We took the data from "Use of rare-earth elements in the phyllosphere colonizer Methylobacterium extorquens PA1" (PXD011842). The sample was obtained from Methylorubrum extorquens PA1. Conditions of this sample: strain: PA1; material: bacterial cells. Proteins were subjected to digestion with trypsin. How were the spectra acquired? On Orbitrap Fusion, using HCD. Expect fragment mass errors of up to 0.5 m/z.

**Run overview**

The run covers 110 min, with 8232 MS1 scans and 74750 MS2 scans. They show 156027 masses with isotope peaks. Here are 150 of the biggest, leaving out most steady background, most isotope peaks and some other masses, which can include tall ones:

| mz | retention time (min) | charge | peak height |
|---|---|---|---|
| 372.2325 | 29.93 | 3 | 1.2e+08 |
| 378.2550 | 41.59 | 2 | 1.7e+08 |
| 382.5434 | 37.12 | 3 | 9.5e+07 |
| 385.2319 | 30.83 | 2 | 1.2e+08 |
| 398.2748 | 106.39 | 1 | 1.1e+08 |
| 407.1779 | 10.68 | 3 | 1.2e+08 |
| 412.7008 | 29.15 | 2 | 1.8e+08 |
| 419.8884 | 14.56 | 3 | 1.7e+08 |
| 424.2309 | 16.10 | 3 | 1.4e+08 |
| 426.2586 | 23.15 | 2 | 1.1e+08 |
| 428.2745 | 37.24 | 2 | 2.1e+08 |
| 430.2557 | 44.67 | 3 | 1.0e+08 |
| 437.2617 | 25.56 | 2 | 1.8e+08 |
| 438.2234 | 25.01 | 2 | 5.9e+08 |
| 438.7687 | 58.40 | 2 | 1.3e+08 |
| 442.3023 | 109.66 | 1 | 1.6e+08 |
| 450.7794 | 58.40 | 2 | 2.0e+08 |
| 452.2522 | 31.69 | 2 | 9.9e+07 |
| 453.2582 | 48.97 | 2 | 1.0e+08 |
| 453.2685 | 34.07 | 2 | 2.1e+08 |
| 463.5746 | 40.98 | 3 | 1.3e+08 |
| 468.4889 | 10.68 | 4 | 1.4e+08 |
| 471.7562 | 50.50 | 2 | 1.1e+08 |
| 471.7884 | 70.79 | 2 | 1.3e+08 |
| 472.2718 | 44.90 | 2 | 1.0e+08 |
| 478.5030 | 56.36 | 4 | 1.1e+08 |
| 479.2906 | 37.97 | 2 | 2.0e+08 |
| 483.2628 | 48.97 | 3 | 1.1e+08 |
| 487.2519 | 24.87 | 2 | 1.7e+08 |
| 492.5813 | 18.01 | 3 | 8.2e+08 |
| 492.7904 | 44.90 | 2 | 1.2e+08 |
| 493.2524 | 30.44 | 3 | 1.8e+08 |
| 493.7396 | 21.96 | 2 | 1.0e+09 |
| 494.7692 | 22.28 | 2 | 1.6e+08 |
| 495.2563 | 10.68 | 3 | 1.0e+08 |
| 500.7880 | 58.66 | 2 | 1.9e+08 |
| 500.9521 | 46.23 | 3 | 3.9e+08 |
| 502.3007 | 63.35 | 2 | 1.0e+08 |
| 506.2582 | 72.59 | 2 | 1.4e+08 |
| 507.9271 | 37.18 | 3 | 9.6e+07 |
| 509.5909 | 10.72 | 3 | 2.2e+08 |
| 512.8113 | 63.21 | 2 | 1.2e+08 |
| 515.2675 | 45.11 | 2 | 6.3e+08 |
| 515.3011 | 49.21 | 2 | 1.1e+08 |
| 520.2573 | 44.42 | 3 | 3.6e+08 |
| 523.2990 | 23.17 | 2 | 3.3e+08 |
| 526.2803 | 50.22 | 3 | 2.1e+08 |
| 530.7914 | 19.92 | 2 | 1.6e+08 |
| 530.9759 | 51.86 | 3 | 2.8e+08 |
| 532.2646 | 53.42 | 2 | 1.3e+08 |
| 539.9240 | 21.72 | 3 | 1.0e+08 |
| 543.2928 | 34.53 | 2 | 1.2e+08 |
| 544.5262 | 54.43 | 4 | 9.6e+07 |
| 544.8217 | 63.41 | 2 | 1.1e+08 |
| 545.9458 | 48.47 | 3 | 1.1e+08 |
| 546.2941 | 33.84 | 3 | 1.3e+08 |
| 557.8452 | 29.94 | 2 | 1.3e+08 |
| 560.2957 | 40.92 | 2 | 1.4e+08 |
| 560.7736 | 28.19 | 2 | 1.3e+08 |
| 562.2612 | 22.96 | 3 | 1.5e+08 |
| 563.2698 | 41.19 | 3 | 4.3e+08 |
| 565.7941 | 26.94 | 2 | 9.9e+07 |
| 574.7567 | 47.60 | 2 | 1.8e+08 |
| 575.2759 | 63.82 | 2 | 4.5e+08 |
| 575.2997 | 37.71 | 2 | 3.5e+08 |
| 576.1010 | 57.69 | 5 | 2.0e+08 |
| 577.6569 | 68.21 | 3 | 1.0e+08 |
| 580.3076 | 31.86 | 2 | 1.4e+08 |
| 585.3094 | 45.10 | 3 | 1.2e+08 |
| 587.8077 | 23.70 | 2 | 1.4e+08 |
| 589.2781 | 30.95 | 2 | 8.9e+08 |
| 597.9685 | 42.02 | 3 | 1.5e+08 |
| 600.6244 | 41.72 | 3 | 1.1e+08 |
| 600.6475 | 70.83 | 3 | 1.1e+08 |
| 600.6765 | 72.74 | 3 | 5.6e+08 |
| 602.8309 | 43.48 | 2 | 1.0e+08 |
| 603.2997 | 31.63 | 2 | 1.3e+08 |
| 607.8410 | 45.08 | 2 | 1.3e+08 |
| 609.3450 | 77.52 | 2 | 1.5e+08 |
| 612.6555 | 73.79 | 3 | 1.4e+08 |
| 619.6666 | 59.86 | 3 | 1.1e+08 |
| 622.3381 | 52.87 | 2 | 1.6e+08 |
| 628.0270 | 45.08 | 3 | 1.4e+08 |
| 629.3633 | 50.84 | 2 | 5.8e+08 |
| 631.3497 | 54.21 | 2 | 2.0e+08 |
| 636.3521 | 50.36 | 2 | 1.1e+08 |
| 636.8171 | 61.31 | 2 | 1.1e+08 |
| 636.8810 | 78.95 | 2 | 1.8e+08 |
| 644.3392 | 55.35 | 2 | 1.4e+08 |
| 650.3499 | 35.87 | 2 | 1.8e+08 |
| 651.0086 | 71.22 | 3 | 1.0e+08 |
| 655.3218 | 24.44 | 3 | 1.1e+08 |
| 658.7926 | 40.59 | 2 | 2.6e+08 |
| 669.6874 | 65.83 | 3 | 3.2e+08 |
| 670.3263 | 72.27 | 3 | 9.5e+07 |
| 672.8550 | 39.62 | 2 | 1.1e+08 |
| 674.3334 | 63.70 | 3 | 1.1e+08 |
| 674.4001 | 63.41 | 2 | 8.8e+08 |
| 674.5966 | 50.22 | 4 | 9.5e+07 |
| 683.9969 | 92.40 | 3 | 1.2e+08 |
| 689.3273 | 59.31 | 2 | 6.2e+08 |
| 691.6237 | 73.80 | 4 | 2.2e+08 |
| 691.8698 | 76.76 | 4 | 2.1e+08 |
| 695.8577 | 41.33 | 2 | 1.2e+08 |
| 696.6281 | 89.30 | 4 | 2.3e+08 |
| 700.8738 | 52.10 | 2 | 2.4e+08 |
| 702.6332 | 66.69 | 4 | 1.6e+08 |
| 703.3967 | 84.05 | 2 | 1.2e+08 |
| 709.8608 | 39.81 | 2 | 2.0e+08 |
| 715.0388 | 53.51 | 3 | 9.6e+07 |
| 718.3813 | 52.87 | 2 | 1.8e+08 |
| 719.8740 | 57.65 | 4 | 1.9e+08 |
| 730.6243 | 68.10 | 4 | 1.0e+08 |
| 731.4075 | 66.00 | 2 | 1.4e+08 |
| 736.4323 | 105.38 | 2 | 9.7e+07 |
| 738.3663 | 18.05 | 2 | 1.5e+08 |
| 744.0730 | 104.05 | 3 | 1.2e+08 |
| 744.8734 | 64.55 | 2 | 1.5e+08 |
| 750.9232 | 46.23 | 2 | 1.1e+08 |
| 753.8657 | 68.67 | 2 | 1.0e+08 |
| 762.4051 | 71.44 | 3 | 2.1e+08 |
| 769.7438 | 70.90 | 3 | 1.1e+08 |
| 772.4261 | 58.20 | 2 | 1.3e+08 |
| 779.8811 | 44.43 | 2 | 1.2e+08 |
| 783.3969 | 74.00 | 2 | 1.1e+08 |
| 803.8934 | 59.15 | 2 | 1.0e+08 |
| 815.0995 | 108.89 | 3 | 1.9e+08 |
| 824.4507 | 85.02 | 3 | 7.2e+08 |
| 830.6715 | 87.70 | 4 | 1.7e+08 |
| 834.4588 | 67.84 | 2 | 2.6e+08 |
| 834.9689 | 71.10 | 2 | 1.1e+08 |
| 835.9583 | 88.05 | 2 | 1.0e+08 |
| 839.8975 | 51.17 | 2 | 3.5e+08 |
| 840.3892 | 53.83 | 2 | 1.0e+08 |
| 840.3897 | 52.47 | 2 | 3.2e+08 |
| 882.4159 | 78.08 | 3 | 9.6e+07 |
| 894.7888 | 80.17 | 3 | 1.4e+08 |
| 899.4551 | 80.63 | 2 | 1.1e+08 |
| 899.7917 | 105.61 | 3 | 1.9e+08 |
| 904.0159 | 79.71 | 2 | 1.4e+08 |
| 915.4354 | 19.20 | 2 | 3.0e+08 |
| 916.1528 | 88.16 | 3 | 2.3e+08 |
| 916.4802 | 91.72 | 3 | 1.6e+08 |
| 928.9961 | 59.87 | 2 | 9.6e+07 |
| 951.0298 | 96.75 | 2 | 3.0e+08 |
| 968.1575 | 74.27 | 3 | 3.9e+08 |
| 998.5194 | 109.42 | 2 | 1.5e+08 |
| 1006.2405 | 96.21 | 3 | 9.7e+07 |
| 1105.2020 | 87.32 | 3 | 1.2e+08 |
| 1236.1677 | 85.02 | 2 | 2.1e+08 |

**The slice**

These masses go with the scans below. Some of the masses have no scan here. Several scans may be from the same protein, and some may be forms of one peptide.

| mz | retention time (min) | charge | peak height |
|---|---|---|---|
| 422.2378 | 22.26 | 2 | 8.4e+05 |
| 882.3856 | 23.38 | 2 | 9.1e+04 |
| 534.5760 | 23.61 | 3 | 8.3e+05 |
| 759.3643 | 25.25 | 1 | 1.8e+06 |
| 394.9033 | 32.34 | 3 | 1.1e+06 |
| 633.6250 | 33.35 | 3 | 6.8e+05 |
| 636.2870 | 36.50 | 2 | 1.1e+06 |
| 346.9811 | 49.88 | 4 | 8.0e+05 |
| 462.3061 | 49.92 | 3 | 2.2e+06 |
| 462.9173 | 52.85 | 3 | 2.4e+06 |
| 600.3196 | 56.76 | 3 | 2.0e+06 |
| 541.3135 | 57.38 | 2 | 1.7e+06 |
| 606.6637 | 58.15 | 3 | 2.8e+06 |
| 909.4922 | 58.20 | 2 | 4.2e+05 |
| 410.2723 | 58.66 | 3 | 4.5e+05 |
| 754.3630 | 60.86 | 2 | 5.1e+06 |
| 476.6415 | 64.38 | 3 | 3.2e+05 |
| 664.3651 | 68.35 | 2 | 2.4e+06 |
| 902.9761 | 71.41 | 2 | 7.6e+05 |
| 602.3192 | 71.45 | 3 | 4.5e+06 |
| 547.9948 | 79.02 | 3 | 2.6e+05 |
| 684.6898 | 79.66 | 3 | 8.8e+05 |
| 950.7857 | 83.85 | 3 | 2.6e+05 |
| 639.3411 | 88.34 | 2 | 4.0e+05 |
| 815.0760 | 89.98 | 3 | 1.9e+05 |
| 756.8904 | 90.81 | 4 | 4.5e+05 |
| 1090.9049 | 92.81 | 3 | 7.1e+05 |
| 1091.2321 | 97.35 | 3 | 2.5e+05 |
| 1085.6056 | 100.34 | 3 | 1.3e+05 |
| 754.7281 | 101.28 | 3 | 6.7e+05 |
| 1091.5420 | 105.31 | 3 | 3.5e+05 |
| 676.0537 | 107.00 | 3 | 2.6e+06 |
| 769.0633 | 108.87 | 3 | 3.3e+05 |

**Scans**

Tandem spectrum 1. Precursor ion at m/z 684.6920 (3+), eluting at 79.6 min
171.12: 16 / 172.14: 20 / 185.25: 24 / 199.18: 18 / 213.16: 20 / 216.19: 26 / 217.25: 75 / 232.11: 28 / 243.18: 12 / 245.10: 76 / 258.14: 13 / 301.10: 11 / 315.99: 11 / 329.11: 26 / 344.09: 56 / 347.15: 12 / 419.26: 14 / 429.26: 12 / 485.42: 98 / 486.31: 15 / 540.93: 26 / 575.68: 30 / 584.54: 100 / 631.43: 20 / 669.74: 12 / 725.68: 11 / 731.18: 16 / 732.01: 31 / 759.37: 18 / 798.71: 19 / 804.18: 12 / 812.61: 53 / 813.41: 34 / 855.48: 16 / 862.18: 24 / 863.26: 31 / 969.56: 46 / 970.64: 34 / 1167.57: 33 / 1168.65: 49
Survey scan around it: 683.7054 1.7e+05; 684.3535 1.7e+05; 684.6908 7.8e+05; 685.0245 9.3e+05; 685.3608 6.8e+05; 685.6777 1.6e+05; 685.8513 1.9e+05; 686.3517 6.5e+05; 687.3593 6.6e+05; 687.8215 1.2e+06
Peak annotations:
232.11	y2 +GR
347.15	y3 +D
759.37	y7
969.56	y9 +PL
485.42	y9^2+
1167.57	y11 +PT
584.54	y11^2+
669.74	y13^2+ +GL
798.71	y15^2+ +EE
245.10	b2 +MI
344.09	b3 +V
329.11	y3-18
217.25	a2
429.26	a4
970.64	y9 M+1
First choice: MIVIEEGLPTPLGAHFDGR
ID confidence: 99%

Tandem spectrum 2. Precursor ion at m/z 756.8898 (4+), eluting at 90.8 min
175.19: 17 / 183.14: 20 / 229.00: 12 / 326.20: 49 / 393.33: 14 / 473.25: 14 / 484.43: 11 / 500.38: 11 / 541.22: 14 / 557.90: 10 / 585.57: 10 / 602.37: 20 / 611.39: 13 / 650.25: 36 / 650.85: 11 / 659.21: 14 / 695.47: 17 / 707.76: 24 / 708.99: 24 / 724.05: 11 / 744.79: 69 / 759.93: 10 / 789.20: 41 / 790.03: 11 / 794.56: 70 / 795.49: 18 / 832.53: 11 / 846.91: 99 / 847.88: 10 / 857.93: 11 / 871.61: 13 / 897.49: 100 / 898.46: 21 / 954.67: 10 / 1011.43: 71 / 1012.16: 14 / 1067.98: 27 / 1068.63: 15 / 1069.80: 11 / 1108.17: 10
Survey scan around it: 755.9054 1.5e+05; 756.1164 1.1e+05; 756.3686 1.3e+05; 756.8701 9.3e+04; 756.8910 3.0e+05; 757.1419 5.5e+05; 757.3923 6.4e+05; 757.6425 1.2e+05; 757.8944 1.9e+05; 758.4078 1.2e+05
Peak annotations:
175.19	y1 +R
602.37	y5
500.38	y9^2+
557.90	y10^2+ +D
650.25	y12^2+ +AI
707.76	y13^2+ +D
789.20	y14^2+ +Y
846.91	y15^2+ +D
1011.43	y18^2+ +DLT
1067.98	y19^2+ +L
744.79	y20^3+ +P
695.47	b8
794.56	b9 +V
832.53	b25^3+
795.49	b9 M+1
First choice: SAGGHATLVPLDLTDYDAIDRLGAALNER
ID confidence: 90%

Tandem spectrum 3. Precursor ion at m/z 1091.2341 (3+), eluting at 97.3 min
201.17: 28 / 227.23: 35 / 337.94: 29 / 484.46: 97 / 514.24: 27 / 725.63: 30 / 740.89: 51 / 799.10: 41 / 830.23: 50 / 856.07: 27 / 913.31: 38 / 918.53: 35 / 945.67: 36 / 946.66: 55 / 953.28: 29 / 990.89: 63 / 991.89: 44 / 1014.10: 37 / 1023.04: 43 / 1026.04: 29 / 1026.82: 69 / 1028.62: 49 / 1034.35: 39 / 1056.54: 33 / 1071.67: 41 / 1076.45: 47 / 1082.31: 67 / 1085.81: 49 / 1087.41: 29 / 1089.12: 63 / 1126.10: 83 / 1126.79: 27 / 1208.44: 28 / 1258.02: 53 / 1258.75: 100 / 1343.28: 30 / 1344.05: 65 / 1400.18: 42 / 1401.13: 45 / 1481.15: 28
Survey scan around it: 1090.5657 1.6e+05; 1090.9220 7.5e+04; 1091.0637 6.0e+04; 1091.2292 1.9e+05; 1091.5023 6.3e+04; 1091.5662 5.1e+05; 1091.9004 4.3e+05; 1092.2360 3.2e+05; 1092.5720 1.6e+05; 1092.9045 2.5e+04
Peak annotations:
484.46	y4
725.63	y6 +IK
1481.15	y14
990.89	y19^2+
1026.04	y20^2+ +A
1126.10	y22^2+ +AQ(deam)
1258.02	y24^2+ +TY
1343.28	y26^2+ +GL
1400.18	y27^2+ +N
953.28	y18-18^2+ or y28^3+
First choice: TAQDGNGLTYAQ(deam)AGVDIDAGNALVETIKPLVR
ID confidence: 15%
Could also be: TAQDGN(deam)GLTYAQAGVDIDAGNALVETIKPLVR, probability 15%; TAQDGNGLTYAQAGVDIDAGN(deam)ALVETIKPLVR, probability 5%
The doubt is over which residue is modified.

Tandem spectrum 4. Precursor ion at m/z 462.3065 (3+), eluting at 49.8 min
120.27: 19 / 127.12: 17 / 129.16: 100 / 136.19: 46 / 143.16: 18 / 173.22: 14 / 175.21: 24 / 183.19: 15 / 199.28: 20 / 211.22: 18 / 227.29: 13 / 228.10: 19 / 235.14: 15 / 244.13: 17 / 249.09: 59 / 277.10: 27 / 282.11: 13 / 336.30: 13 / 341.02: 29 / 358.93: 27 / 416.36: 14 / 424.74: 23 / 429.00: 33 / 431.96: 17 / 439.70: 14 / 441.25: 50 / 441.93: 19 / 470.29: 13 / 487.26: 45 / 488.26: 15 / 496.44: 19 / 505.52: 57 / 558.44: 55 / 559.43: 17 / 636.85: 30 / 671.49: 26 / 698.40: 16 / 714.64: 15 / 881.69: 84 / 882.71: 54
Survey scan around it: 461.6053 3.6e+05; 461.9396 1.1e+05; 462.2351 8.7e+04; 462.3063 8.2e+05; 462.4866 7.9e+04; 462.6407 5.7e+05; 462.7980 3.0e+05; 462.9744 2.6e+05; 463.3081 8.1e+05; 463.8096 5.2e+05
Peak annotations:
175.21	y1 +R
416.36	y3 +LK
487.26	y4 +A
558.44	y5 +A
671.49	y6 +L
336.30	y6^2+
881.69	y8 +PL
441.25	y8^2+
505.52	y9^2+ +K
636.85	y11^2+ +YV
424.74	y11^3+
277.10	b2 +IY
714.64	b6
470.29	y4-17
249.09	a2
136.19	imm Y
488.26	y4 M+1
559.43	y5 M+1
882.71	y8 M+1
First choice: IYVKPLLAALKR
ID confidence: 99%

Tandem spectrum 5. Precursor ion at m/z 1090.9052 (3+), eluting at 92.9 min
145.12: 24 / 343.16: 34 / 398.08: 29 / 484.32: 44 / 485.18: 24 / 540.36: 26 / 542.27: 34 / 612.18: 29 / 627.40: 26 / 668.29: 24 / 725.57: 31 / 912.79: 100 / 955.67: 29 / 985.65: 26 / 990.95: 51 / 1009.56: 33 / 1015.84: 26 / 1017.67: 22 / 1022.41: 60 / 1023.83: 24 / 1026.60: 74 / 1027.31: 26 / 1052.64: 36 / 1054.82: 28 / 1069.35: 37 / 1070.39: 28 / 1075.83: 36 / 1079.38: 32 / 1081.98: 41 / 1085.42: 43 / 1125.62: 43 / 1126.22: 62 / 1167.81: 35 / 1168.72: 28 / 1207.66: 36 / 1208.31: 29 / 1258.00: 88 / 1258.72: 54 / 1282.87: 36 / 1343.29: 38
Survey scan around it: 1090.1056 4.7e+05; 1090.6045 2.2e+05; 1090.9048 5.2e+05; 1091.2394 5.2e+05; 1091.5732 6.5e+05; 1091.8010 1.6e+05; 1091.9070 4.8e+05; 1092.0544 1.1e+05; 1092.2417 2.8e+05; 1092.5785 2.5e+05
Peak annotations:
484.32	y4
612.18	y5 +K
725.57	y6 +I
955.67	y8 +ET
1054.82	y9 +V
1167.81	y10 +L
912.79	y17^2+
1125.62	y22^2+
1207.66	y23^2+ +Y
1258.00	y24^2+ +T
1052.64	b22^2+
398.08	b4-18
627.40	b7-17
145.12	a2
990.95	y19^2+ or y29^3+
1168.72	y10 M+1
First choice: TAQDGNGLTYAQAGVDIDAGNALVETIKPLVR
ID confidence: 90%

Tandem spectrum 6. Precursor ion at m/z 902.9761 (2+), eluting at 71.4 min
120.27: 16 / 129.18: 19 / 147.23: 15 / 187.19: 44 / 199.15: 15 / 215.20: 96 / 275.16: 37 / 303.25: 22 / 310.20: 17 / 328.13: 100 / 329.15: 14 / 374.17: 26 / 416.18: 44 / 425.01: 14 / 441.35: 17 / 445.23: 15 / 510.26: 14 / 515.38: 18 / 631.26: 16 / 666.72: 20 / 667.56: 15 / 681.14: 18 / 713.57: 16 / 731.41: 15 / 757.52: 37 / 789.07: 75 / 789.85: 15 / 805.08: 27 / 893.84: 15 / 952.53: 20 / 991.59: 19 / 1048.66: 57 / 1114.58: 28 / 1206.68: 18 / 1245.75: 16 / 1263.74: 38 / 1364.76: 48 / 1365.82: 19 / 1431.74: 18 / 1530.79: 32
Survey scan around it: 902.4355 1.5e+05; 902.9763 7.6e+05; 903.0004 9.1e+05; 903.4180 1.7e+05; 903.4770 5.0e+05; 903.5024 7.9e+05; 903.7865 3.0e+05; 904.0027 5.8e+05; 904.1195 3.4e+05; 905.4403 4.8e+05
Peak annotations:
147.23	y1 +K
275.16	y3 +GA
374.17	y4 +V
731.41	y14^2+
789.07	y15^2+ +D
1114.58	b10
631.26	b11^2+ +F
681.14	b12^2+ +V
1431.74	b13 +A
1530.79	b14 +V
129.18	y1-18
445.23	y5 or a4
893.84	p-18^2+
120.27	imm F
First choice: IDDELRTAAEFVAVGAK
ID confidence: 99%

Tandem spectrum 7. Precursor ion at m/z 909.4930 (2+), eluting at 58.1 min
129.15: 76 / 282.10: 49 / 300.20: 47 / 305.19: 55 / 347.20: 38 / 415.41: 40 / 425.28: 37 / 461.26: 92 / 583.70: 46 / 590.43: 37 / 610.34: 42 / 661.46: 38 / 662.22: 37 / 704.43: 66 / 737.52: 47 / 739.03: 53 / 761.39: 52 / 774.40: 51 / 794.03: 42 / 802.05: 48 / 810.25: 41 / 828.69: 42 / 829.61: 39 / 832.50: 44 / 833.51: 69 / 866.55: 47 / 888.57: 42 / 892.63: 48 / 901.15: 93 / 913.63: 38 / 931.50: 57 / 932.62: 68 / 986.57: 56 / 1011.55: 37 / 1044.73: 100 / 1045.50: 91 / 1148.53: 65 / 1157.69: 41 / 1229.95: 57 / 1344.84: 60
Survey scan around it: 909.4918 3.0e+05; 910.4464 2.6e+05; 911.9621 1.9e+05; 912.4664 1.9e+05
Peak annotations:
305.19	y3 +GTK
461.26	y5 +GV
761.39	y8 +AND
832.50	y9 +A
931.50	y10 +V
1044.73	y11 +L
1157.69	y12 +I
810.25	y16^2+
347.20	b4
590.43	b6 +KD
661.46	b7 +A
774.40	b8 +I
986.57	b10 +LV
129.15	y1-18
First choice: AAGFKDAILVAANDGVGTK
ID confidence: 99%

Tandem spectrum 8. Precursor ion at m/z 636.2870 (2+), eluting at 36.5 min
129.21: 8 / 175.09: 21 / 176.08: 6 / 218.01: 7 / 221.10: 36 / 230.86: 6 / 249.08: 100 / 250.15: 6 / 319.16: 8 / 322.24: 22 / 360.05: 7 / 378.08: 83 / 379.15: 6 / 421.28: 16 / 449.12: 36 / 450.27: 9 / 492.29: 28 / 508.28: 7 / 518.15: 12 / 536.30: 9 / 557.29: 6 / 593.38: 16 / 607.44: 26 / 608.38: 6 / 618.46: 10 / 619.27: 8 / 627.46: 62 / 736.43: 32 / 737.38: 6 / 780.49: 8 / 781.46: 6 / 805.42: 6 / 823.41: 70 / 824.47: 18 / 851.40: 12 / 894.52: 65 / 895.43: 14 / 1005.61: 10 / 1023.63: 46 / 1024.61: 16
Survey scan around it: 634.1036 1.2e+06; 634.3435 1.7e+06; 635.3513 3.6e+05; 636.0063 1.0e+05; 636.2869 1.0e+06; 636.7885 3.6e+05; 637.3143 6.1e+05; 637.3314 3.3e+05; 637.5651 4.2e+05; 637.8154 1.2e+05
Peak annotations:
175.09	y1 +R
322.24	y2 +F
421.28	y3 +V
492.29	y4 +A
607.44	y5 +D
736.43	y6 +E
823.41	y7 +S
894.52	y8 +A
1023.63	y9 +E
249.08	b2 +(pyro)-QH
378.08	b3 +E
449.12	b4 +A
536.30	b5 +S
780.49	b7 +ED
851.40	b8 +A
805.42	y7-18
1005.61	y9-18
518.15	b5-18
221.10	a2
508.28	a5
627.46	p-18^2+
379.15	b3 M+1
450.27	b4 M+1
608.38	y5 M+1
737.38	y6 M+1
824.47	y7 M+1
895.43	y8 M+1
1024.61	y9 M+1
First choice: (pyro)-QHEASEDAVFR
ID confidence: 99%

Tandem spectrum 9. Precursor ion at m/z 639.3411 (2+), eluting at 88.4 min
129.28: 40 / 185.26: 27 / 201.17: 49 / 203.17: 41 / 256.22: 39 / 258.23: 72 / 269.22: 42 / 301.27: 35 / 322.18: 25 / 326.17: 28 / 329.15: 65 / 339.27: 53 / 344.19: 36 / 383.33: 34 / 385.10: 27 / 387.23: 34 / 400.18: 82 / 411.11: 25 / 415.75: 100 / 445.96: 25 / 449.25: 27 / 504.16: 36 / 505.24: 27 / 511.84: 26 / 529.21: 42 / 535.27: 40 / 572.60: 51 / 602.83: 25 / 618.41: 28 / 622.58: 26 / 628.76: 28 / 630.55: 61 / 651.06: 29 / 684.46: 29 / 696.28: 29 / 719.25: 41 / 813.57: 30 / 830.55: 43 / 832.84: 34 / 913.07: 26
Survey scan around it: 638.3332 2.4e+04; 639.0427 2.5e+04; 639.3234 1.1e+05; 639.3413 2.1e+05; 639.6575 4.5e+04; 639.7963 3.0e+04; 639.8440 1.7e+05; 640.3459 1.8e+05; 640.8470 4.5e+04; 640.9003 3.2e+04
Peak annotations:
203.17	y2 +AL
129.28	b2 +GA
258.23	b3 +E
329.15	b4 +A
529.21	b6 +VT
185.26	y2-18
630.55	p-18^2+
First choice: GAEAVTFTGQLAL
ID confidence: 85%

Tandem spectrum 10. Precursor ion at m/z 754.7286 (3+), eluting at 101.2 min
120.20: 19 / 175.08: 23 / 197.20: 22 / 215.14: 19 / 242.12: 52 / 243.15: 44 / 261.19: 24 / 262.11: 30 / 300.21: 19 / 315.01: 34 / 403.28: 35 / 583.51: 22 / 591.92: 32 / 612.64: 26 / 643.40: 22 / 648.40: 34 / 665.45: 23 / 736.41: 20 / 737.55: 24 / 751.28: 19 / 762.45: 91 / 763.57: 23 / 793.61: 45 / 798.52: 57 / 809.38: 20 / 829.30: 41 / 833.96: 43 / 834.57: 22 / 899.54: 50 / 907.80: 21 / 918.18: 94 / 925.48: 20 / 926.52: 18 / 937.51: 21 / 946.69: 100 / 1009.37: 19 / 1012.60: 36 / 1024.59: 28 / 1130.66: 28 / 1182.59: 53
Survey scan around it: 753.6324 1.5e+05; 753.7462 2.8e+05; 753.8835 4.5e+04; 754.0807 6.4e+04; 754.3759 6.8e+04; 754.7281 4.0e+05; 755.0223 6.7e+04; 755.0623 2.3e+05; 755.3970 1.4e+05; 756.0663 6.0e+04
Peak annotations:
175.08	y1 +R
403.28	y3 +VE
665.45	y5 +FD
762.45	y6 +P
899.54	y7 +H
1012.60	y8 +L
1182.59	y10 +GL
591.92	y10^2+
648.40	y11^2+ +L
798.52	y13^2+ +NW
833.96	y14^2+ +A
918.18	y16^2+ +PA
612.64	y16^3+
946.69	y17^2+ +G
242.12	b3 +GAL
751.28	b15^2+
937.51	y17-18^2+
120.20	imm F
763.57	y6 M+1
First choice: GALEGPAANWLGLLHPFDVER
ID confidence: 99%

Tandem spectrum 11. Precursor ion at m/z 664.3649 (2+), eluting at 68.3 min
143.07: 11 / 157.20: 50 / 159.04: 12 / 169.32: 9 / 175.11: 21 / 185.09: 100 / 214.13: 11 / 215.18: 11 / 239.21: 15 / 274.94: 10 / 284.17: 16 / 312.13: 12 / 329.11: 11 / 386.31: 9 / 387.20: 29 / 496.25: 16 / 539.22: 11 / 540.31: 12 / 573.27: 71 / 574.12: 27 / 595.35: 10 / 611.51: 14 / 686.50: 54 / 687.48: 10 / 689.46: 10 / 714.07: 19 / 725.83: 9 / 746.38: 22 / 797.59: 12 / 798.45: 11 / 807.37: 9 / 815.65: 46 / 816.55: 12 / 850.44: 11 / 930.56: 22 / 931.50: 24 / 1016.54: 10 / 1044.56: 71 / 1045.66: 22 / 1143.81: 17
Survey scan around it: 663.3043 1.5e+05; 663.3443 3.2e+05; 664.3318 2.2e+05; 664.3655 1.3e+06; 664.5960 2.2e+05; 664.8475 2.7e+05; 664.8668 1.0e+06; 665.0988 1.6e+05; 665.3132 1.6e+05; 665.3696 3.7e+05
Peak annotations:
175.11	y1 +R
387.20	y3 +LV
573.27	y5 +GE
686.50	y6 +L
815.65	y7 +E
930.56	y8 +D
1044.56	y9 +N
1143.81	y10 +V
185.09	b2 +IA
284.17	b3 +V
496.25	b5-17
157.20	a2
574.12	y5 M+1
687.48	y6 M+1
816.55	y7 M+1
1045.66	y9 M+1
First choice: IAVNDELGELVR
ID confidence: 99%

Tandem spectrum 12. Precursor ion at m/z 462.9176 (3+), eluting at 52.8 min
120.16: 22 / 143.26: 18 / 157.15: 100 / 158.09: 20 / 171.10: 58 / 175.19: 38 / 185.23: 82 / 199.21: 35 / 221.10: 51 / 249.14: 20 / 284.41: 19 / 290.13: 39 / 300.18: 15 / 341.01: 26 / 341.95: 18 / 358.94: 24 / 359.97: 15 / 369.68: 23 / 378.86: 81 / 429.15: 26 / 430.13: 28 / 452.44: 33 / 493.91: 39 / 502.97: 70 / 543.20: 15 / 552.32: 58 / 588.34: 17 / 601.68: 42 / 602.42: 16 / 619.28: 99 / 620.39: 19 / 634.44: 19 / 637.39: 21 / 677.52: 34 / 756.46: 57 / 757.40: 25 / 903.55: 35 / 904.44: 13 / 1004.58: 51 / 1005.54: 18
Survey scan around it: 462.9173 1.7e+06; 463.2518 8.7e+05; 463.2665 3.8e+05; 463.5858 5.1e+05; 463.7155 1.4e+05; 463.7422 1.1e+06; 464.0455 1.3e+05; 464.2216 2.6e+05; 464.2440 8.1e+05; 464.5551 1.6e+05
Peak annotations:
175.19	y1 +R
290.13	y2 +D
619.28	y5 +SLE
756.46	y6 +H
378.86	y6^2+
903.55	y7 +F
452.44	y7^2+
1004.58	y8 +T
502.97	y8^2+
552.32	y9^2+ +V
601.68	y10^2+ +V
637.39	y11^2+ +A
185.23	b2 +LA
284.41	b3 +V
157.15	y1-18 or a2
120.16	imm F
620.39	y5 M+1
757.40	y6 M+1
904.44	y7 M+1
1005.54	y8 M+1
First choice: LAVVTFHSLEDR
ID confidence: 99%

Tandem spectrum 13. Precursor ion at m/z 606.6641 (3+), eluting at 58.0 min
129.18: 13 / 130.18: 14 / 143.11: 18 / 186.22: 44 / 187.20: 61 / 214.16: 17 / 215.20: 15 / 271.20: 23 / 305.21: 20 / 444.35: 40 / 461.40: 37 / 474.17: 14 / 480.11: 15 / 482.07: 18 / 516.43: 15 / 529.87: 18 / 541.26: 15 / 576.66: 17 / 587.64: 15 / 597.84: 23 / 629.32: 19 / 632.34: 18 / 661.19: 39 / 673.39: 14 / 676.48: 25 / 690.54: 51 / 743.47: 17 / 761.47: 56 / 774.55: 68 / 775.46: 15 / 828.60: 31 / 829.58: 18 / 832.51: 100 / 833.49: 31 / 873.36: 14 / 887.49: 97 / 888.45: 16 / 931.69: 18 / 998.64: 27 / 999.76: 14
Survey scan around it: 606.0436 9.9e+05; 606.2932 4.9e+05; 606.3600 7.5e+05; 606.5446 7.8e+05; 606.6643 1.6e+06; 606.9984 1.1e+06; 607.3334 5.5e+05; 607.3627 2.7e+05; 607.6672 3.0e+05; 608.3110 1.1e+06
The same neutral mass as scan 7, in a different charge state and at about the same time. The peaks in common include that scan's b7, b8, y3, y5, y8, y9 and y10.
Peak annotations:
305.21	y3 +GTK
461.40	y5 +GV
690.54	y7 +ND
761.47	y8 +A
832.51	y9 +A
931.69	y10 +V
143.11	b2 +AA
661.19	b7
774.55	b8 +I
887.49	b9 +L
444.35	b9^2+
129.18	y1-18
130.18	y1-17
673.39	y7-17
743.47	y8-18
775.46	b8 M+1
833.49	y9 M+1
888.45	b9 M+1
First choice: AAGFKDAILVAANDGVGTK
ID confidence: 99%

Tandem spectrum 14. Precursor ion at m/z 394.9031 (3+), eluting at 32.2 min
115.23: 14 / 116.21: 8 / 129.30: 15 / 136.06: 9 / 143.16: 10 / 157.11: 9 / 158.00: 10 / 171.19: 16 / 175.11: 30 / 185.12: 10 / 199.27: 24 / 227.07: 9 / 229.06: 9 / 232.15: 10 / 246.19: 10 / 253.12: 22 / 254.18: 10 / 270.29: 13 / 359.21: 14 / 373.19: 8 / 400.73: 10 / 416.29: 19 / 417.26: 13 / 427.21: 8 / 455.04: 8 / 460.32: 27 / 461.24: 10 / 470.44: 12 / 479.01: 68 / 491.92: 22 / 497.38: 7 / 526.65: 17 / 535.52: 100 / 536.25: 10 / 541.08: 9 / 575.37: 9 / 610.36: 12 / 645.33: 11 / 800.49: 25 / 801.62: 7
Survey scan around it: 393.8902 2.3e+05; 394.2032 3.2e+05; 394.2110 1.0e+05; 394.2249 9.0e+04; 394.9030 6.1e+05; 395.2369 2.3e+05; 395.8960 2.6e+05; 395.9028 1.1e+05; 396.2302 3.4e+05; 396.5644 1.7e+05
Peak annotations:
175.11	y1 +R
246.19	y2 +A
359.21	y3 +L
460.32	y4 +T
575.37	y5 +D
800.49	y7 +PQ
400.73	y7^2+
479.01	y8^2+ +R
535.52	y9^2+ +L
227.07	b2 +LL
157.11	y1-18
199.27	a2
461.24	y4 M+1
801.62	y7 M+1
First choice: LLRPQDTLAR
ID confidence: 99%

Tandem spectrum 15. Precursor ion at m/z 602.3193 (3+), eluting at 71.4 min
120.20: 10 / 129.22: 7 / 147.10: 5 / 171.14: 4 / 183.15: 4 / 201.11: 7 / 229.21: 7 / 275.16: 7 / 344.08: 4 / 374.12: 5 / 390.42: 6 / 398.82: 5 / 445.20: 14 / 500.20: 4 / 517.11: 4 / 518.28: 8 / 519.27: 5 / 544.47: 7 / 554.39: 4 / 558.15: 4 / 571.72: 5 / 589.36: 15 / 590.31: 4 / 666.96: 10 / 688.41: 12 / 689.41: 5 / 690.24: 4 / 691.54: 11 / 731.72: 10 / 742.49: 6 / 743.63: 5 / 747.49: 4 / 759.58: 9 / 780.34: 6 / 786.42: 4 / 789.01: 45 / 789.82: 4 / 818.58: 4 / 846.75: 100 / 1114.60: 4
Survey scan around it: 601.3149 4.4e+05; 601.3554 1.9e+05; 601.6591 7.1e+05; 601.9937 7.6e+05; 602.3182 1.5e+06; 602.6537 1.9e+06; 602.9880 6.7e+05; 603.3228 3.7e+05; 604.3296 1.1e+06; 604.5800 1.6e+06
Same neutral mass as scan 6, in a different charge state and at about the same time. Recurring here: that scan's b10, y1, y3, y4, y14^2+ and y15^2+.
Peak annotations:
147.10	y1 +K
275.16	y3 +GA
374.12	y4 +V
544.47	y6 +VA
691.54	y7 +F
666.96	y13^2+
731.72	y14^2+ +E
789.01	y15^2+ +D
846.75	y16^2+ +D
229.21	b2 +ID
344.08	b3 +D
742.49	b6 +ELR
1114.60	b10
120.20	imm F
First choice: IDDELRTAAEFVAVGAK
ID confidence: 99%

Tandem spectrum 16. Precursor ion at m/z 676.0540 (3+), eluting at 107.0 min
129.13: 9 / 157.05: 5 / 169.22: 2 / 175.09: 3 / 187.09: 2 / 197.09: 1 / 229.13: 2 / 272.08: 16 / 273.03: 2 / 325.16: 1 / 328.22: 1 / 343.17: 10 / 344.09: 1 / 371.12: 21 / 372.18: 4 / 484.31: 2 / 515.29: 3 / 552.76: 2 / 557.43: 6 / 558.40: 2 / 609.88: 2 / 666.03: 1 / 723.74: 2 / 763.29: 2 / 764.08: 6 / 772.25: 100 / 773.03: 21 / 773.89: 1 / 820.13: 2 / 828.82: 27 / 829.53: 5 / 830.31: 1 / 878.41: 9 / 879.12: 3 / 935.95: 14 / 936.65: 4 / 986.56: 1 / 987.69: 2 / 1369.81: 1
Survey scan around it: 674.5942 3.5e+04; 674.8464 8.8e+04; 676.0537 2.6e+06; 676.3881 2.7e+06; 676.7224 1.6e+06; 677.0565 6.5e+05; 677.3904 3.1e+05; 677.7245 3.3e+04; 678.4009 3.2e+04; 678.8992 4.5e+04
Peak annotations: no assignments
First choice: unknown

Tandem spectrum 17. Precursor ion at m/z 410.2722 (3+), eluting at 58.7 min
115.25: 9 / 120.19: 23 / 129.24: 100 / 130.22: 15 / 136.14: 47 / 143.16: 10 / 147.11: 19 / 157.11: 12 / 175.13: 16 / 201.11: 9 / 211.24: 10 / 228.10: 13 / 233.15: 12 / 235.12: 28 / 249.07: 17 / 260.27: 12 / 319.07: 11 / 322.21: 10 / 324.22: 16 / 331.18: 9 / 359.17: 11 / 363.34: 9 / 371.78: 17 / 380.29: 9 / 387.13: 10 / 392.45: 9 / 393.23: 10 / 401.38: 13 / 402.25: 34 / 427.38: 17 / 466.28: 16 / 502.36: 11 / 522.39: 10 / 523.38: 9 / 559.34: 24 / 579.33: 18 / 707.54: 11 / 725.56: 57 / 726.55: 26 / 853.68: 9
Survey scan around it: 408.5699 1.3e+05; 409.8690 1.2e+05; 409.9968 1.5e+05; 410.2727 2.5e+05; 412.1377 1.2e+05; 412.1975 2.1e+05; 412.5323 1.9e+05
Compared with scan 4, the neutral mass is about 156.10 Da lighter. Moved by the same mass, divided by the ion's charge: that scan's y3 to 260.27 (y2 here), y4 to 331.18 (y3 here), y5 to 402.25 (y4 here), y8 to 725.56 (y7 here), y8^2+ to 363.34 (y7^2+ here).
Peak annotations:
147.11	y1 +K
260.27	y2 +L
331.18	y3 +A
402.25	y4 +A
725.56	y7 +PLL
363.34	y7^2+
853.68	y8 +K
427.38	y8^2+
129.24	y1-18
136.14	imm Y
726.55	y7 M+1
First choice: IYVKPLLAALK
ID confidence: 99%

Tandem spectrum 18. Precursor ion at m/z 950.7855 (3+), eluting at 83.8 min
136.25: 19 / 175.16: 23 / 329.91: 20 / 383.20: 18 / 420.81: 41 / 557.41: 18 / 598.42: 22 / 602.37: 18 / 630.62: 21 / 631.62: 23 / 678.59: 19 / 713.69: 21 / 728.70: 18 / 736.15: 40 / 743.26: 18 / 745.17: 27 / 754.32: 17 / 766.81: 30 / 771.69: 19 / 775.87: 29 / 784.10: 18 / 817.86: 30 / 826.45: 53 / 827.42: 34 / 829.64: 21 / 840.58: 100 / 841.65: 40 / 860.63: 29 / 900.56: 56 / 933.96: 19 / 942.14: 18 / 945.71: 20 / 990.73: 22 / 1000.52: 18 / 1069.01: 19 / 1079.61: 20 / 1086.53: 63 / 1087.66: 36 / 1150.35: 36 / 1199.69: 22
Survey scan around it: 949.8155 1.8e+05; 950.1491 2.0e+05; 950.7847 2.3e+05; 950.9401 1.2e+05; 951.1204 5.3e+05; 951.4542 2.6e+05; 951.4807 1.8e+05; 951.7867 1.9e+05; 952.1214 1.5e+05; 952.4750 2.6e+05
Peak annotations:
175.16	y1 +R
840.58	y7
420.81	y7^2+
1086.53	y9 +DM
1199.69	y10 +I
900.56	b8
745.17	b15^2+
826.45	b16^2+ +Y
736.15	b15-18^2+
136.25	imm Y
841.65	y7 M+1
1087.66	y9 M+1
First choice: LSDRDELASGDGTGNYIDMPNPLMLR
ID confidence: 90%

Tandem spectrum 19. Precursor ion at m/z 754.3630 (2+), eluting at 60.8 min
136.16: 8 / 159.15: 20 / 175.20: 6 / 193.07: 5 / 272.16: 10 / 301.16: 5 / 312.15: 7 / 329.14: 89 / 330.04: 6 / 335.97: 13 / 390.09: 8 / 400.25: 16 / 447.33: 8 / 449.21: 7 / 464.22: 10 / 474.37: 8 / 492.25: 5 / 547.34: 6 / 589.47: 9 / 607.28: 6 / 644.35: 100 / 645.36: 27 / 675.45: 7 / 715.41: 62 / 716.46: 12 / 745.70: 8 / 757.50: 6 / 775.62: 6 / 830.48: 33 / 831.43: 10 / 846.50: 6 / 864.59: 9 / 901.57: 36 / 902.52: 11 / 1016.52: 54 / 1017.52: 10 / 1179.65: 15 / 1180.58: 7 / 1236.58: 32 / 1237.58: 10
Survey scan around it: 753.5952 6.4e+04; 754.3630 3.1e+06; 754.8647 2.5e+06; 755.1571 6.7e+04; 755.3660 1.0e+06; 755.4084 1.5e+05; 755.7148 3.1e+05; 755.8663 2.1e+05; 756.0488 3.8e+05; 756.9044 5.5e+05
Peak annotations:
175.20	y1 +R
400.25	y4 +APG
547.34	y5 +F
644.35	y6 +P
715.41	y7 +A
830.48	y8 +D
901.57	y9 +A
1016.52	y10 +D
1236.58	y12 +GY
675.45	y13^2+ +L
159.15	b2 +TG
272.16	b3 +L
492.25	b5 +GY
607.28	b6 +D
864.59	b9 +ADA
474.37	b5-18
846.50	b9-18
301.16	a4
464.22	a5
329.14	y3 or b4
1179.65	y11 or b12
136.16	imm Y
645.36	y6 M+1
716.46	y7 M+1
831.43	y8 M+1
902.52	y9 M+1
1017.52	y10 M+1
1237.58	y12 M+1
First choice: TGLGYDADAPFAPGR
ID confidence: 99%

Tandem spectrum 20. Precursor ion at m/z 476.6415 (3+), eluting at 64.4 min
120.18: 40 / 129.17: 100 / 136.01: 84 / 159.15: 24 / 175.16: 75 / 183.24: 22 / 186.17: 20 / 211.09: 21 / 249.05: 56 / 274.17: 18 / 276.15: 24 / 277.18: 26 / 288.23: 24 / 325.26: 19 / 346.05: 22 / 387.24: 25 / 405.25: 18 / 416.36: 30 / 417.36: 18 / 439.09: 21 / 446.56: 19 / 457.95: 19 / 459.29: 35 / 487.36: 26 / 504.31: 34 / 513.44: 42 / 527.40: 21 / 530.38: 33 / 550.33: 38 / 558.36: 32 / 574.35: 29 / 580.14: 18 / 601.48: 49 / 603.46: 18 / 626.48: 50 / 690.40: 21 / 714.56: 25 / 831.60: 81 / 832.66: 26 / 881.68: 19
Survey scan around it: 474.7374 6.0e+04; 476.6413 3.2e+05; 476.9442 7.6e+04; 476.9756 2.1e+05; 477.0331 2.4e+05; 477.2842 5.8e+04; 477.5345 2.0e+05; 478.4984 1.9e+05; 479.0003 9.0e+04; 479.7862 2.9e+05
Compared with scan 4, the neutral mass is about 43.00 Da heavier. The peaks in common include that scan's b2 and y1. Shifted by that mass, divided by the ion's charge: scan 4's y3 to 459.29, y4 to 530.38, y11^3+ to 439.09.
Peak annotations:
175.16	y1 +R
459.29	y3 +LK(carb)
530.38	y4 +A
439.09	y11^3+
277.18	b2 +IY
504.31	b4 +VK
487.36	b4-17
249.05	a2
601.48	y5 or b5
714.56	y6 or b6
136.01	imm Y
First choice: IYVKPLLAALK(carb)R
ID confidence: 90%

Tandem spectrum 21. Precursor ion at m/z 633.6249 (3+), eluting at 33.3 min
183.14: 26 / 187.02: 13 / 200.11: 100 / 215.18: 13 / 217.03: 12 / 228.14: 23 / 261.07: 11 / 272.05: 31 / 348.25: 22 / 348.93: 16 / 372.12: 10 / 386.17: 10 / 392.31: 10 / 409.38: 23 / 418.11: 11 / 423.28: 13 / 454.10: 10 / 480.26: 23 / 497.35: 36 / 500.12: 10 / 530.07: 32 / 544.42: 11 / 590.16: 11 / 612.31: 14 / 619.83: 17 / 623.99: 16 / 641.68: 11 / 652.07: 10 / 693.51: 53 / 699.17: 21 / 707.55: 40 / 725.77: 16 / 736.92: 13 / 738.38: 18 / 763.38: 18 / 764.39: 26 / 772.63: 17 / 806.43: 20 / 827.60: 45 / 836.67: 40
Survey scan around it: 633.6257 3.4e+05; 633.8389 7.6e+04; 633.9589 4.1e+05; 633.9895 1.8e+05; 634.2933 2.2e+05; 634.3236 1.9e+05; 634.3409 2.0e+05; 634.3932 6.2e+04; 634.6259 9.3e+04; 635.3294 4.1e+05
Peak annotations:
272.05	y2 +PR
409.38	y3 +H
480.26	y4 +A
693.51	y6 +NV
806.43	y7 +L
619.83	y11^2+
699.17	y13^2+ +TG
836.67	y15^2+ +DC(cam)
228.14	b2 +NI
827.60	y15-18^2+
736.92	b14-18^2+
200.11	a2
First choice: NIDC(cam)TGC(cam)GNTLNVAHPR
ID confidence: 99%

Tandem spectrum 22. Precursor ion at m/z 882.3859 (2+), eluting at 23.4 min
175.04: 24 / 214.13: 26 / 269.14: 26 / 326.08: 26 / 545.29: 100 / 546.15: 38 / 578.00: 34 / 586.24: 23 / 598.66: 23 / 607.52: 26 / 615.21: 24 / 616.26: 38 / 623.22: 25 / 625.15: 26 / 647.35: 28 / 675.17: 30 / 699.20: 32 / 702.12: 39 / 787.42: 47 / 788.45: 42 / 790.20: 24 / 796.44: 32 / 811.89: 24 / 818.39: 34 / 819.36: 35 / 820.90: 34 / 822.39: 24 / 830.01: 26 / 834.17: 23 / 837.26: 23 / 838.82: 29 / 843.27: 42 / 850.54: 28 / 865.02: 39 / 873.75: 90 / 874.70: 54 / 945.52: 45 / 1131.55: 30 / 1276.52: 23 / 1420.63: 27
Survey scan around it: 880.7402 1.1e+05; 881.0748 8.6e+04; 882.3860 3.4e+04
Peak annotations:
175.04	y1 +R
545.29	y5
616.26	y6 +A
787.42	y8 +GN
945.52	y10 +GT
1131.55	y12 +GE
214.13	b3 +GVG
819.36	b10
615.21	b8-18
873.75	p-18^2+
546.15	y5 M+1
First choice: GVGMGSGSGEGTGNAPSGER
ID confidence: 90%

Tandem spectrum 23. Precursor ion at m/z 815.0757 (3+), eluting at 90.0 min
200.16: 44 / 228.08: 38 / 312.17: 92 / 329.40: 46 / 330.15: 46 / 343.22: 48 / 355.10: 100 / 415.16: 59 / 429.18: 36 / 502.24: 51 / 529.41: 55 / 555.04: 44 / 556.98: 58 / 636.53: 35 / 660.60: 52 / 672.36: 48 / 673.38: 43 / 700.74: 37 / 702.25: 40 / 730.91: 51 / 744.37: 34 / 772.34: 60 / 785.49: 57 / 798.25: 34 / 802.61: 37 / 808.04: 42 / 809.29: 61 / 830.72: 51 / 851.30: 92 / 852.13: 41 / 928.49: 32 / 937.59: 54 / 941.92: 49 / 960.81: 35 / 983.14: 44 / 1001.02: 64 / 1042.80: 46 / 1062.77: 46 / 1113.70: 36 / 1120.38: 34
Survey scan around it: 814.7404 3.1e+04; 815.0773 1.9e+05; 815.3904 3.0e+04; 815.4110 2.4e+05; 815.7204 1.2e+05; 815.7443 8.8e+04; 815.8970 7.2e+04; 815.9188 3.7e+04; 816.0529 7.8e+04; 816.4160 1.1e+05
Peak annotations:
672.36	y6
1113.70	y10
808.04	y15^2+
851.30	y16^2+ +S
1001.02	y19^2+ +EGL
330.15	b3 +IDT
228.08	y2-18
809.29	p-18^3+
First choice: IDTIEGLSDSGELAELQAAFHAR
ID confidence: 90%

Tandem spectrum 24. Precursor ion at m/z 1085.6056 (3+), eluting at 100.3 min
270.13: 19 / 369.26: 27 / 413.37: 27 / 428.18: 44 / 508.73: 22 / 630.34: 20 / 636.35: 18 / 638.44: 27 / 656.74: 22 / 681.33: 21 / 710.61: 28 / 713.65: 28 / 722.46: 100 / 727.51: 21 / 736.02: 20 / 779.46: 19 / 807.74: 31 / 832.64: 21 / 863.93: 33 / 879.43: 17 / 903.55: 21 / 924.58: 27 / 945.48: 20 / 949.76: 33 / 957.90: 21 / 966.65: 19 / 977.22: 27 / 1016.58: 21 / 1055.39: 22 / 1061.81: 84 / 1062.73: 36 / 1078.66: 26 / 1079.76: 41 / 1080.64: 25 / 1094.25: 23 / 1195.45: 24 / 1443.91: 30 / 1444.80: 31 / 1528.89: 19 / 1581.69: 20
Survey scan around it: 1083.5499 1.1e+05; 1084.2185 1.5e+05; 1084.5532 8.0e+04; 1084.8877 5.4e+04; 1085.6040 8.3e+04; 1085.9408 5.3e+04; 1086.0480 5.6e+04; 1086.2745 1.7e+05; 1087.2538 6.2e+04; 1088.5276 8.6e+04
Peak annotations:
879.43	y8
1016.58	y9 +H
508.73	y9^2+
630.34	y12^2+ +SGV
1443.91	y14 +PS
722.46	y14^2+
863.93	y17^2+ +LGL
428.18	b4
681.33	b6 +PR
1528.89	b15
369.26	y3-18
807.74	y16^2+ or y24^3+
1061.81	b10 or b22-18^2+
1079.76	p-18^3+
1444.80	y14 M+1
First choice: (carb)-GTLLPRPGILPGDVVLGLPSSGVHSNGFSLVR
ID confidence: 30%

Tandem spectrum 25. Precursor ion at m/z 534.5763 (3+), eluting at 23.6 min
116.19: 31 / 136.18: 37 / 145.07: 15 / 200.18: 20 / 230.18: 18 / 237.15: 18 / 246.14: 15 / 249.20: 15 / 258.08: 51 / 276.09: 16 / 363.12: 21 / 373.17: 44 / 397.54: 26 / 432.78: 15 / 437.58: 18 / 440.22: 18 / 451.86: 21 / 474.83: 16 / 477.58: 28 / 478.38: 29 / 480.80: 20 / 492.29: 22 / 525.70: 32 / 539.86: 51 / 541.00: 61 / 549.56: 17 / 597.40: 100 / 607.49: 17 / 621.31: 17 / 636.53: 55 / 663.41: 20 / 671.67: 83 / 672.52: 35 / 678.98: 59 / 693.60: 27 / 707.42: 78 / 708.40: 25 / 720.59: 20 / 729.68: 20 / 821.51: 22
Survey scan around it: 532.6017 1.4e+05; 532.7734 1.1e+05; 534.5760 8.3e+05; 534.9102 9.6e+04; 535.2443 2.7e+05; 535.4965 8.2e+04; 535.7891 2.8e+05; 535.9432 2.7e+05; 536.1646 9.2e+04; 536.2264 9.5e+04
Peak annotations:
116.19	y1 +P
276.09	y2 +C(cam)
373.17	y3 +P
541.00	y10^2+
597.40	y11^2+ +L
678.98	y12^2+ +Y
729.68	y13^2+ +T
145.07	b2 +SG
246.14	b3 +T
693.60	b7
258.08	y2-18
492.29	y4-18
720.59	y13-18^2+ or y6-17
136.18	imm Y
First choice: SGTYLGNDGARHPC(cam)P
ID confidence: 99%

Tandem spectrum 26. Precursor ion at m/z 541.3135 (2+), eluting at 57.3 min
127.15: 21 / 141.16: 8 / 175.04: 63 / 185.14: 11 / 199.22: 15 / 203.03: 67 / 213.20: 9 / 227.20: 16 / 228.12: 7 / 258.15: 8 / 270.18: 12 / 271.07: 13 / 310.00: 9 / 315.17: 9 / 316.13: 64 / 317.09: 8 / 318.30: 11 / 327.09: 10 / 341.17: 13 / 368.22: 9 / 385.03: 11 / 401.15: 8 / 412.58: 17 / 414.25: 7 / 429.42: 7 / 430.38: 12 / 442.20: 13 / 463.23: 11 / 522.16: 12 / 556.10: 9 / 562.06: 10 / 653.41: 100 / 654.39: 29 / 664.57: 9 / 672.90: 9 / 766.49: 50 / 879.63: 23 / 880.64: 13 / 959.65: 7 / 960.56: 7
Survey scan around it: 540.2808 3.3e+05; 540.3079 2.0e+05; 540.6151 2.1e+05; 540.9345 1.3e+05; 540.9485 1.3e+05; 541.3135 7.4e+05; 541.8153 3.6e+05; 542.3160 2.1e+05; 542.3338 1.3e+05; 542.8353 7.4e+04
Peak annotations:
385.03	y3 +PLR
442.20	y4 +G
653.41	y6 +NP
327.09	y6^2+
766.49	y7 +L
879.63	y8 +L
203.03	b2 +AM
316.13	b3 +L
429.42	b4 +L
271.07	y2-17
368.22	y3-17
185.14	b2-18
401.15	a4
175.04	y1 or a2
270.18	y2-18 or y5^2+
654.39	y6 M+1
880.64	y8 M+1
First choice: AMLLNPGPLR
ID confidence: 99%

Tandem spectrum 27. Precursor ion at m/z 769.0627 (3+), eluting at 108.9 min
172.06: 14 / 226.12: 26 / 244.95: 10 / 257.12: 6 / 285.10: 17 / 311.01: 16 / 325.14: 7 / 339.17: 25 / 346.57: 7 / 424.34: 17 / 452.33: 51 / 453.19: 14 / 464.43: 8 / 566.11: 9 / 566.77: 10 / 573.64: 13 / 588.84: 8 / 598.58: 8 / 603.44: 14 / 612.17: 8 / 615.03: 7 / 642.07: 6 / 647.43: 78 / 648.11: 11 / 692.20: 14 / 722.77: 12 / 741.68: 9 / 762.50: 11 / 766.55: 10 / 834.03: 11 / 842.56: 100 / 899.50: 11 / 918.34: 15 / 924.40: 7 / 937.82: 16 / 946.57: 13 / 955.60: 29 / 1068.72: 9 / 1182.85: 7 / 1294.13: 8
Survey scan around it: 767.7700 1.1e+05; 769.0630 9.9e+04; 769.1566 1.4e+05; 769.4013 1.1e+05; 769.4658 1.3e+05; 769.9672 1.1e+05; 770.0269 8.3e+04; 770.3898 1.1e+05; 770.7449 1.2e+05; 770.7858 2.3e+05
Compared with scan 10, this peptide measures about 43.00 Da heavier. Recurring here: scan 10's y6, y7, y10, y14^2+, y16^2+ and y17^2+. Shifted by that mass: scan 10's b3 to 285.10.
Peak annotations:
762.50	y6
899.50	y7 +H
1182.85	y10 +GLL
741.68	y12^2+ +WL
834.03	y14^2+ +AN
918.34	y16^2+ +PA
946.57	y17^2+ +G
172.06	b2 +(carb)-GA
285.10	b3 +L
647.43	b13^2+
257.12	a3
First choice: (carb)-GALEGPAANWLGLLHPFDVER
ID confidence: 80%

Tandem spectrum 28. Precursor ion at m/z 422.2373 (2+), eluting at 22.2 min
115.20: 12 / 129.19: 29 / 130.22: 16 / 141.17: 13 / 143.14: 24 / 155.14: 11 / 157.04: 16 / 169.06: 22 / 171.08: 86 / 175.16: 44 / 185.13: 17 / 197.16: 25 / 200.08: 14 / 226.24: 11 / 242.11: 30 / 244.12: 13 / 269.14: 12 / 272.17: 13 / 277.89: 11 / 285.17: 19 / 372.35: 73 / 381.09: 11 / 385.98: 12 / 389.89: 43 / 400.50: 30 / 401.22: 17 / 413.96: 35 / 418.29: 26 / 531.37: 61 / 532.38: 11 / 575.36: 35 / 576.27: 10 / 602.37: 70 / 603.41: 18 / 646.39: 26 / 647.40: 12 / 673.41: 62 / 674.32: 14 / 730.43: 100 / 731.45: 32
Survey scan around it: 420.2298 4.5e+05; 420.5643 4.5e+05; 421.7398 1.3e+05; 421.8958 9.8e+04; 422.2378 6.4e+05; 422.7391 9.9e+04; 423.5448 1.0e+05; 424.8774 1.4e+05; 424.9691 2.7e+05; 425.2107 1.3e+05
Peak annotations:
175.16	y1 +R
418.29	y3 +NE
531.37	y4 +L
602.37	y5 +A
673.41	y6 +A
730.43	y7 +G
171.08	b2 +LG
242.11	b3 +A
401.22	y3-17
143.14	a2
532.38	y4 M+1
603.41	y5 M+1
674.32	y6 M+1
731.45	y7 M+1
First choice: LGAALNER
ID confidence: 95%

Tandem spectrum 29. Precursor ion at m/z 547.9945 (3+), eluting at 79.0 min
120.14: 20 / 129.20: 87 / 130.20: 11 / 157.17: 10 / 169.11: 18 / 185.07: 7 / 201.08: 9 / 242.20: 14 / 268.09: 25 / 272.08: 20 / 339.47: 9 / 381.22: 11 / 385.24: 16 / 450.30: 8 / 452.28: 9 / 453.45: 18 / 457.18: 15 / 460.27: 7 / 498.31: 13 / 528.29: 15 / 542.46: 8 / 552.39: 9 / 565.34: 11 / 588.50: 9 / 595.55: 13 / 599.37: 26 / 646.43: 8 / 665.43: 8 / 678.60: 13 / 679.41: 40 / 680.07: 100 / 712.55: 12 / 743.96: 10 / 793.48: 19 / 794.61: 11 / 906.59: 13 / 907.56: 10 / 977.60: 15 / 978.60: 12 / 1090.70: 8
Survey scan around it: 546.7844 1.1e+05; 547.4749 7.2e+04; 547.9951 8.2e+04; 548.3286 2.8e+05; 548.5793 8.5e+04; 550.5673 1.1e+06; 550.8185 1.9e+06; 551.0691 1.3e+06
Peak annotations:
450.30	y3 +RFK
565.34	y4 +D
678.60	y5 +I
793.48	y6 +D
906.59	y7 +L
977.60	y8 +A
1090.70	y9 +I
595.55	y10^2+ +V
679.41	y12^2+ +PA
157.17	b1 +(carb)-L
552.39	b5
665.43	b6 +I
129.20	a1 or y1-18
453.45	b4 or y12^3+
120.14	imm F
794.61	y6 M+1
978.60	y8 M+1
First choice: (carb)-LKPAVIALDIDRFK
ID confidence: 85%

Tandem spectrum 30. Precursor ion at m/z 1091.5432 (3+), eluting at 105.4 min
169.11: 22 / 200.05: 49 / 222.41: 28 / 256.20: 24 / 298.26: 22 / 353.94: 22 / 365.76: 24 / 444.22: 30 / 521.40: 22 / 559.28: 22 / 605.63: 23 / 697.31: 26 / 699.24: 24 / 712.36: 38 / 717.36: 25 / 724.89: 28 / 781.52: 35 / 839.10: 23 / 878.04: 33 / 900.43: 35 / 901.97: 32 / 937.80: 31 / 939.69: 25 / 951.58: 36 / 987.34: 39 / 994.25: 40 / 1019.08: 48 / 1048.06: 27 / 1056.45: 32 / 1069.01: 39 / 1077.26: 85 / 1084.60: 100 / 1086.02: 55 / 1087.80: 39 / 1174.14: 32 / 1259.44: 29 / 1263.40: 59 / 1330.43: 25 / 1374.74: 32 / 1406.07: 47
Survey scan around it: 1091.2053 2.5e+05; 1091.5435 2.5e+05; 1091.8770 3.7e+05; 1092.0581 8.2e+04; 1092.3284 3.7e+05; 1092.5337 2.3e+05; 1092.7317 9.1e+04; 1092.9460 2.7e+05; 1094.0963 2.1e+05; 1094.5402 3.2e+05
Peak annotations:
444.22	y3 +RIR
878.04	y17^2+
1086.02	y21^2+
1406.07	y26^2+
937.80	y26^3+
200.05	b2 +AQ
559.28	y4 or b5
First choice: AQVYPDWELC(cam)LAAAPSAALDALAAEDDRIR via the M+1 peak
ID confidence: 50%

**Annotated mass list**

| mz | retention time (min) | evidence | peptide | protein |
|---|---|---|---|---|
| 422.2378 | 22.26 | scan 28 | LGAALNER | SDR family NAD(P)-dependent oxidoreductase (A0AAX3WQI0) |
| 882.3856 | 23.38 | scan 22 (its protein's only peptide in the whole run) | GVGMGSGSGEGTGNAPSGER | Uncharacterized protein (A0AAX3WNC4) (rests on one peptide) |
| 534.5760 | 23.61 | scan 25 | SGTYLGNDGARHPC(cam)P | Lectin-like protein BA14k (A0AAX3WA32) |
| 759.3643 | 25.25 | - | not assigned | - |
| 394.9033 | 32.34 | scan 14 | LLRPQDTLAR | Diguanylate cyclase (GGDEF domain)/phosphodiesterase (EAL domain) with PAS/PAC and GAF sensor domains (A0A2N9ATH2) |
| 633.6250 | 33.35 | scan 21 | NIDC(cam)TGC(cam)GNTLNVAHPR | Glycogen debranching enzyme GlgX (A0A1S1P6W5) |
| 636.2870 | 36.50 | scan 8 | (pyro)-QHEASEDAVFR | DNA-binding response regulator (A0A1S1P1B5) |
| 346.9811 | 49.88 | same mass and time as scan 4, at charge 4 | IYVKPLLAALKR | purM |
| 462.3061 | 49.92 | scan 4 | IYVKPLLAALKR | purM |
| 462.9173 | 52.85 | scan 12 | LAVVTFHSLEDR | rsmH |
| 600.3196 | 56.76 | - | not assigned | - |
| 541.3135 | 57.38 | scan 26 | AMLLNPGPLR | SDR family NAD(P)-dependent oxidoreductase (A0AAX3WQI0) |
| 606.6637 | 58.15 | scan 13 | AAGFKDAILVAANDGVGTK | purM |
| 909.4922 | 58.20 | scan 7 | AAGFKDAILVAANDGVGTK | purM |
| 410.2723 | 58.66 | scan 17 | IYVKPLLAALK | purM |
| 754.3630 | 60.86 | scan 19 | TGLGYDADAPFAPGR | purM |
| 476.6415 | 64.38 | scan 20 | IYVKPLLAALK(carb)R | purM |
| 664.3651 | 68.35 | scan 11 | IAVNDELGELVR | rsmH |
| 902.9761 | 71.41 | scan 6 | IDDELRTAAEFVAVGAK | Phospholipase A2 domain-containing protein (A0AAX3WH58) |
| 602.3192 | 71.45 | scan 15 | IDDELRTAAEFVAVGAK | Phospholipase A2 domain-containing protein (A0AAX3WH58) |
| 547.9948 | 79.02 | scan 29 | (carb)-LKPAVIALDIDRFK | Diguanylate cyclase (GGDEF domain)/phosphodiesterase (EAL domain) with PAS/PAC and GAF sensor domains (A0A2N9ATH2) |
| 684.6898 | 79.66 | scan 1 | MIVIEEGLPTPLGAHFDGR | Glycogen debranching enzyme GlgX (A0A1S1P6W5) |
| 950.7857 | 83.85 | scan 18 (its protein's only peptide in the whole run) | LSDRDELASGDGTGNYIDMPNPLMLR | IucA/IucC family protein (A0AAX3WDF6) (rests on one peptide) |
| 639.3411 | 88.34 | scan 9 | GAEAVTFTGQLAL | purM |
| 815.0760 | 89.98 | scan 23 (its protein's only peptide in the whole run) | IDTIEGLSDSGELAELQAAFHAR | (2Fe-2S)-binding protein (A0AAX3WJ32) (rests on one peptide) |
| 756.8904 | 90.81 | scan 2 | SAGGHATLVPLDLTDYDAIDRLGAALNER | SDR family NAD(P)-dependent oxidoreductase (A0AAX3WQI0) |
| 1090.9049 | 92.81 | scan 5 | TAQDGNGLTYAQAGVDIDAGNALVETIKPLVR | purM |
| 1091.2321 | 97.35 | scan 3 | TAQDGNGLTYAQ(deam)AGVDIDAGNALVETIKPLVR (only a guess) | purM, if the peptide is right |
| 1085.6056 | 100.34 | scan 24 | (carb)-GTLLPRPGILPGDVVLGLPSSGVHSNGFSLVR (only a guess) | purM, if the peptide is right |
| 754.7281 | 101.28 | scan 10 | GALEGPAANWLGLLHPFDVER | Diguanylate cyclase (GGDEF domain)/phosphodiesterase (EAL domain) with PAS/PAC and GAF sensor domains (A0A2N9ATH2) |
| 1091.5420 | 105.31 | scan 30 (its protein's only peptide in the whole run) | AQVYPDWELC(cam)LAAAPSAALDALAAEDDRIR via the M+1 peak (uncertain) | Glycosyl transferase family 2 (B7L0K0), if the peptide is right (rests on one peptide) |
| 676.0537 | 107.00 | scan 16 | not assigned | - |
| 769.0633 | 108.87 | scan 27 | (carb)-GALEGPAANWLGLLHPFDVER (uncertain) | Diguanylate cyclase (GGDEF domain)/phosphodiesterase (EAL domain) with PAS/PAC and GAF sensor domains (A0A2N9ATH2), if the peptide is right |

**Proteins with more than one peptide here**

- Scans 1 and 21: 2 peptides of Glycogen debranching enzyme GlgX (BK022_06125, A0A1S1P6W5, Methylorubrum extorquens). These scans cover residues 1-19 and 304-320 of its 697 residues.
- Scans 2, 26 and 28: 3 peptides of SDR family NAD(P)-dependent oxidoreductase (KEC54_22170, A0AAX3WQI0, Methylorubrum extorquens). These scans cover residues 54-82 and 183-192 of its 247 residues.
- Scans 4, 5, 7, 9, 13, 17, 19 and 20: 6 peptides of Phosphoribosylformylglycinamidine cyclo-ligase (purM, A0AAX3WL74, Methylorubrum extorquens). These scans cover residues 2-33, 55-73, 207-221, 233-244 and 343-355 of its 355 residues. Scans 3 and 24 may belong here too.
- Scans 10, 14 and 29: 3 peptides of Diguanylate cyclase (GGDEF domain)/phosphodiesterase (EAL domain) with PAS/PAC and GAF sensor domains (TK0001_3898, A0A2N9ATH2, Methylorubrum extorquens). These scans cover residues 553-573, 674-687 and 712-721 of its 1082 residues. Scan 27 may belong here too.
- Scans 11 and 12: 2 peptides of Ribosomal RNA small subunit methyltransferase H (rsmH, A9VW37, Methylorubrum extorquens). These scans cover residues 224-235 and 250-261 of its 351 residues.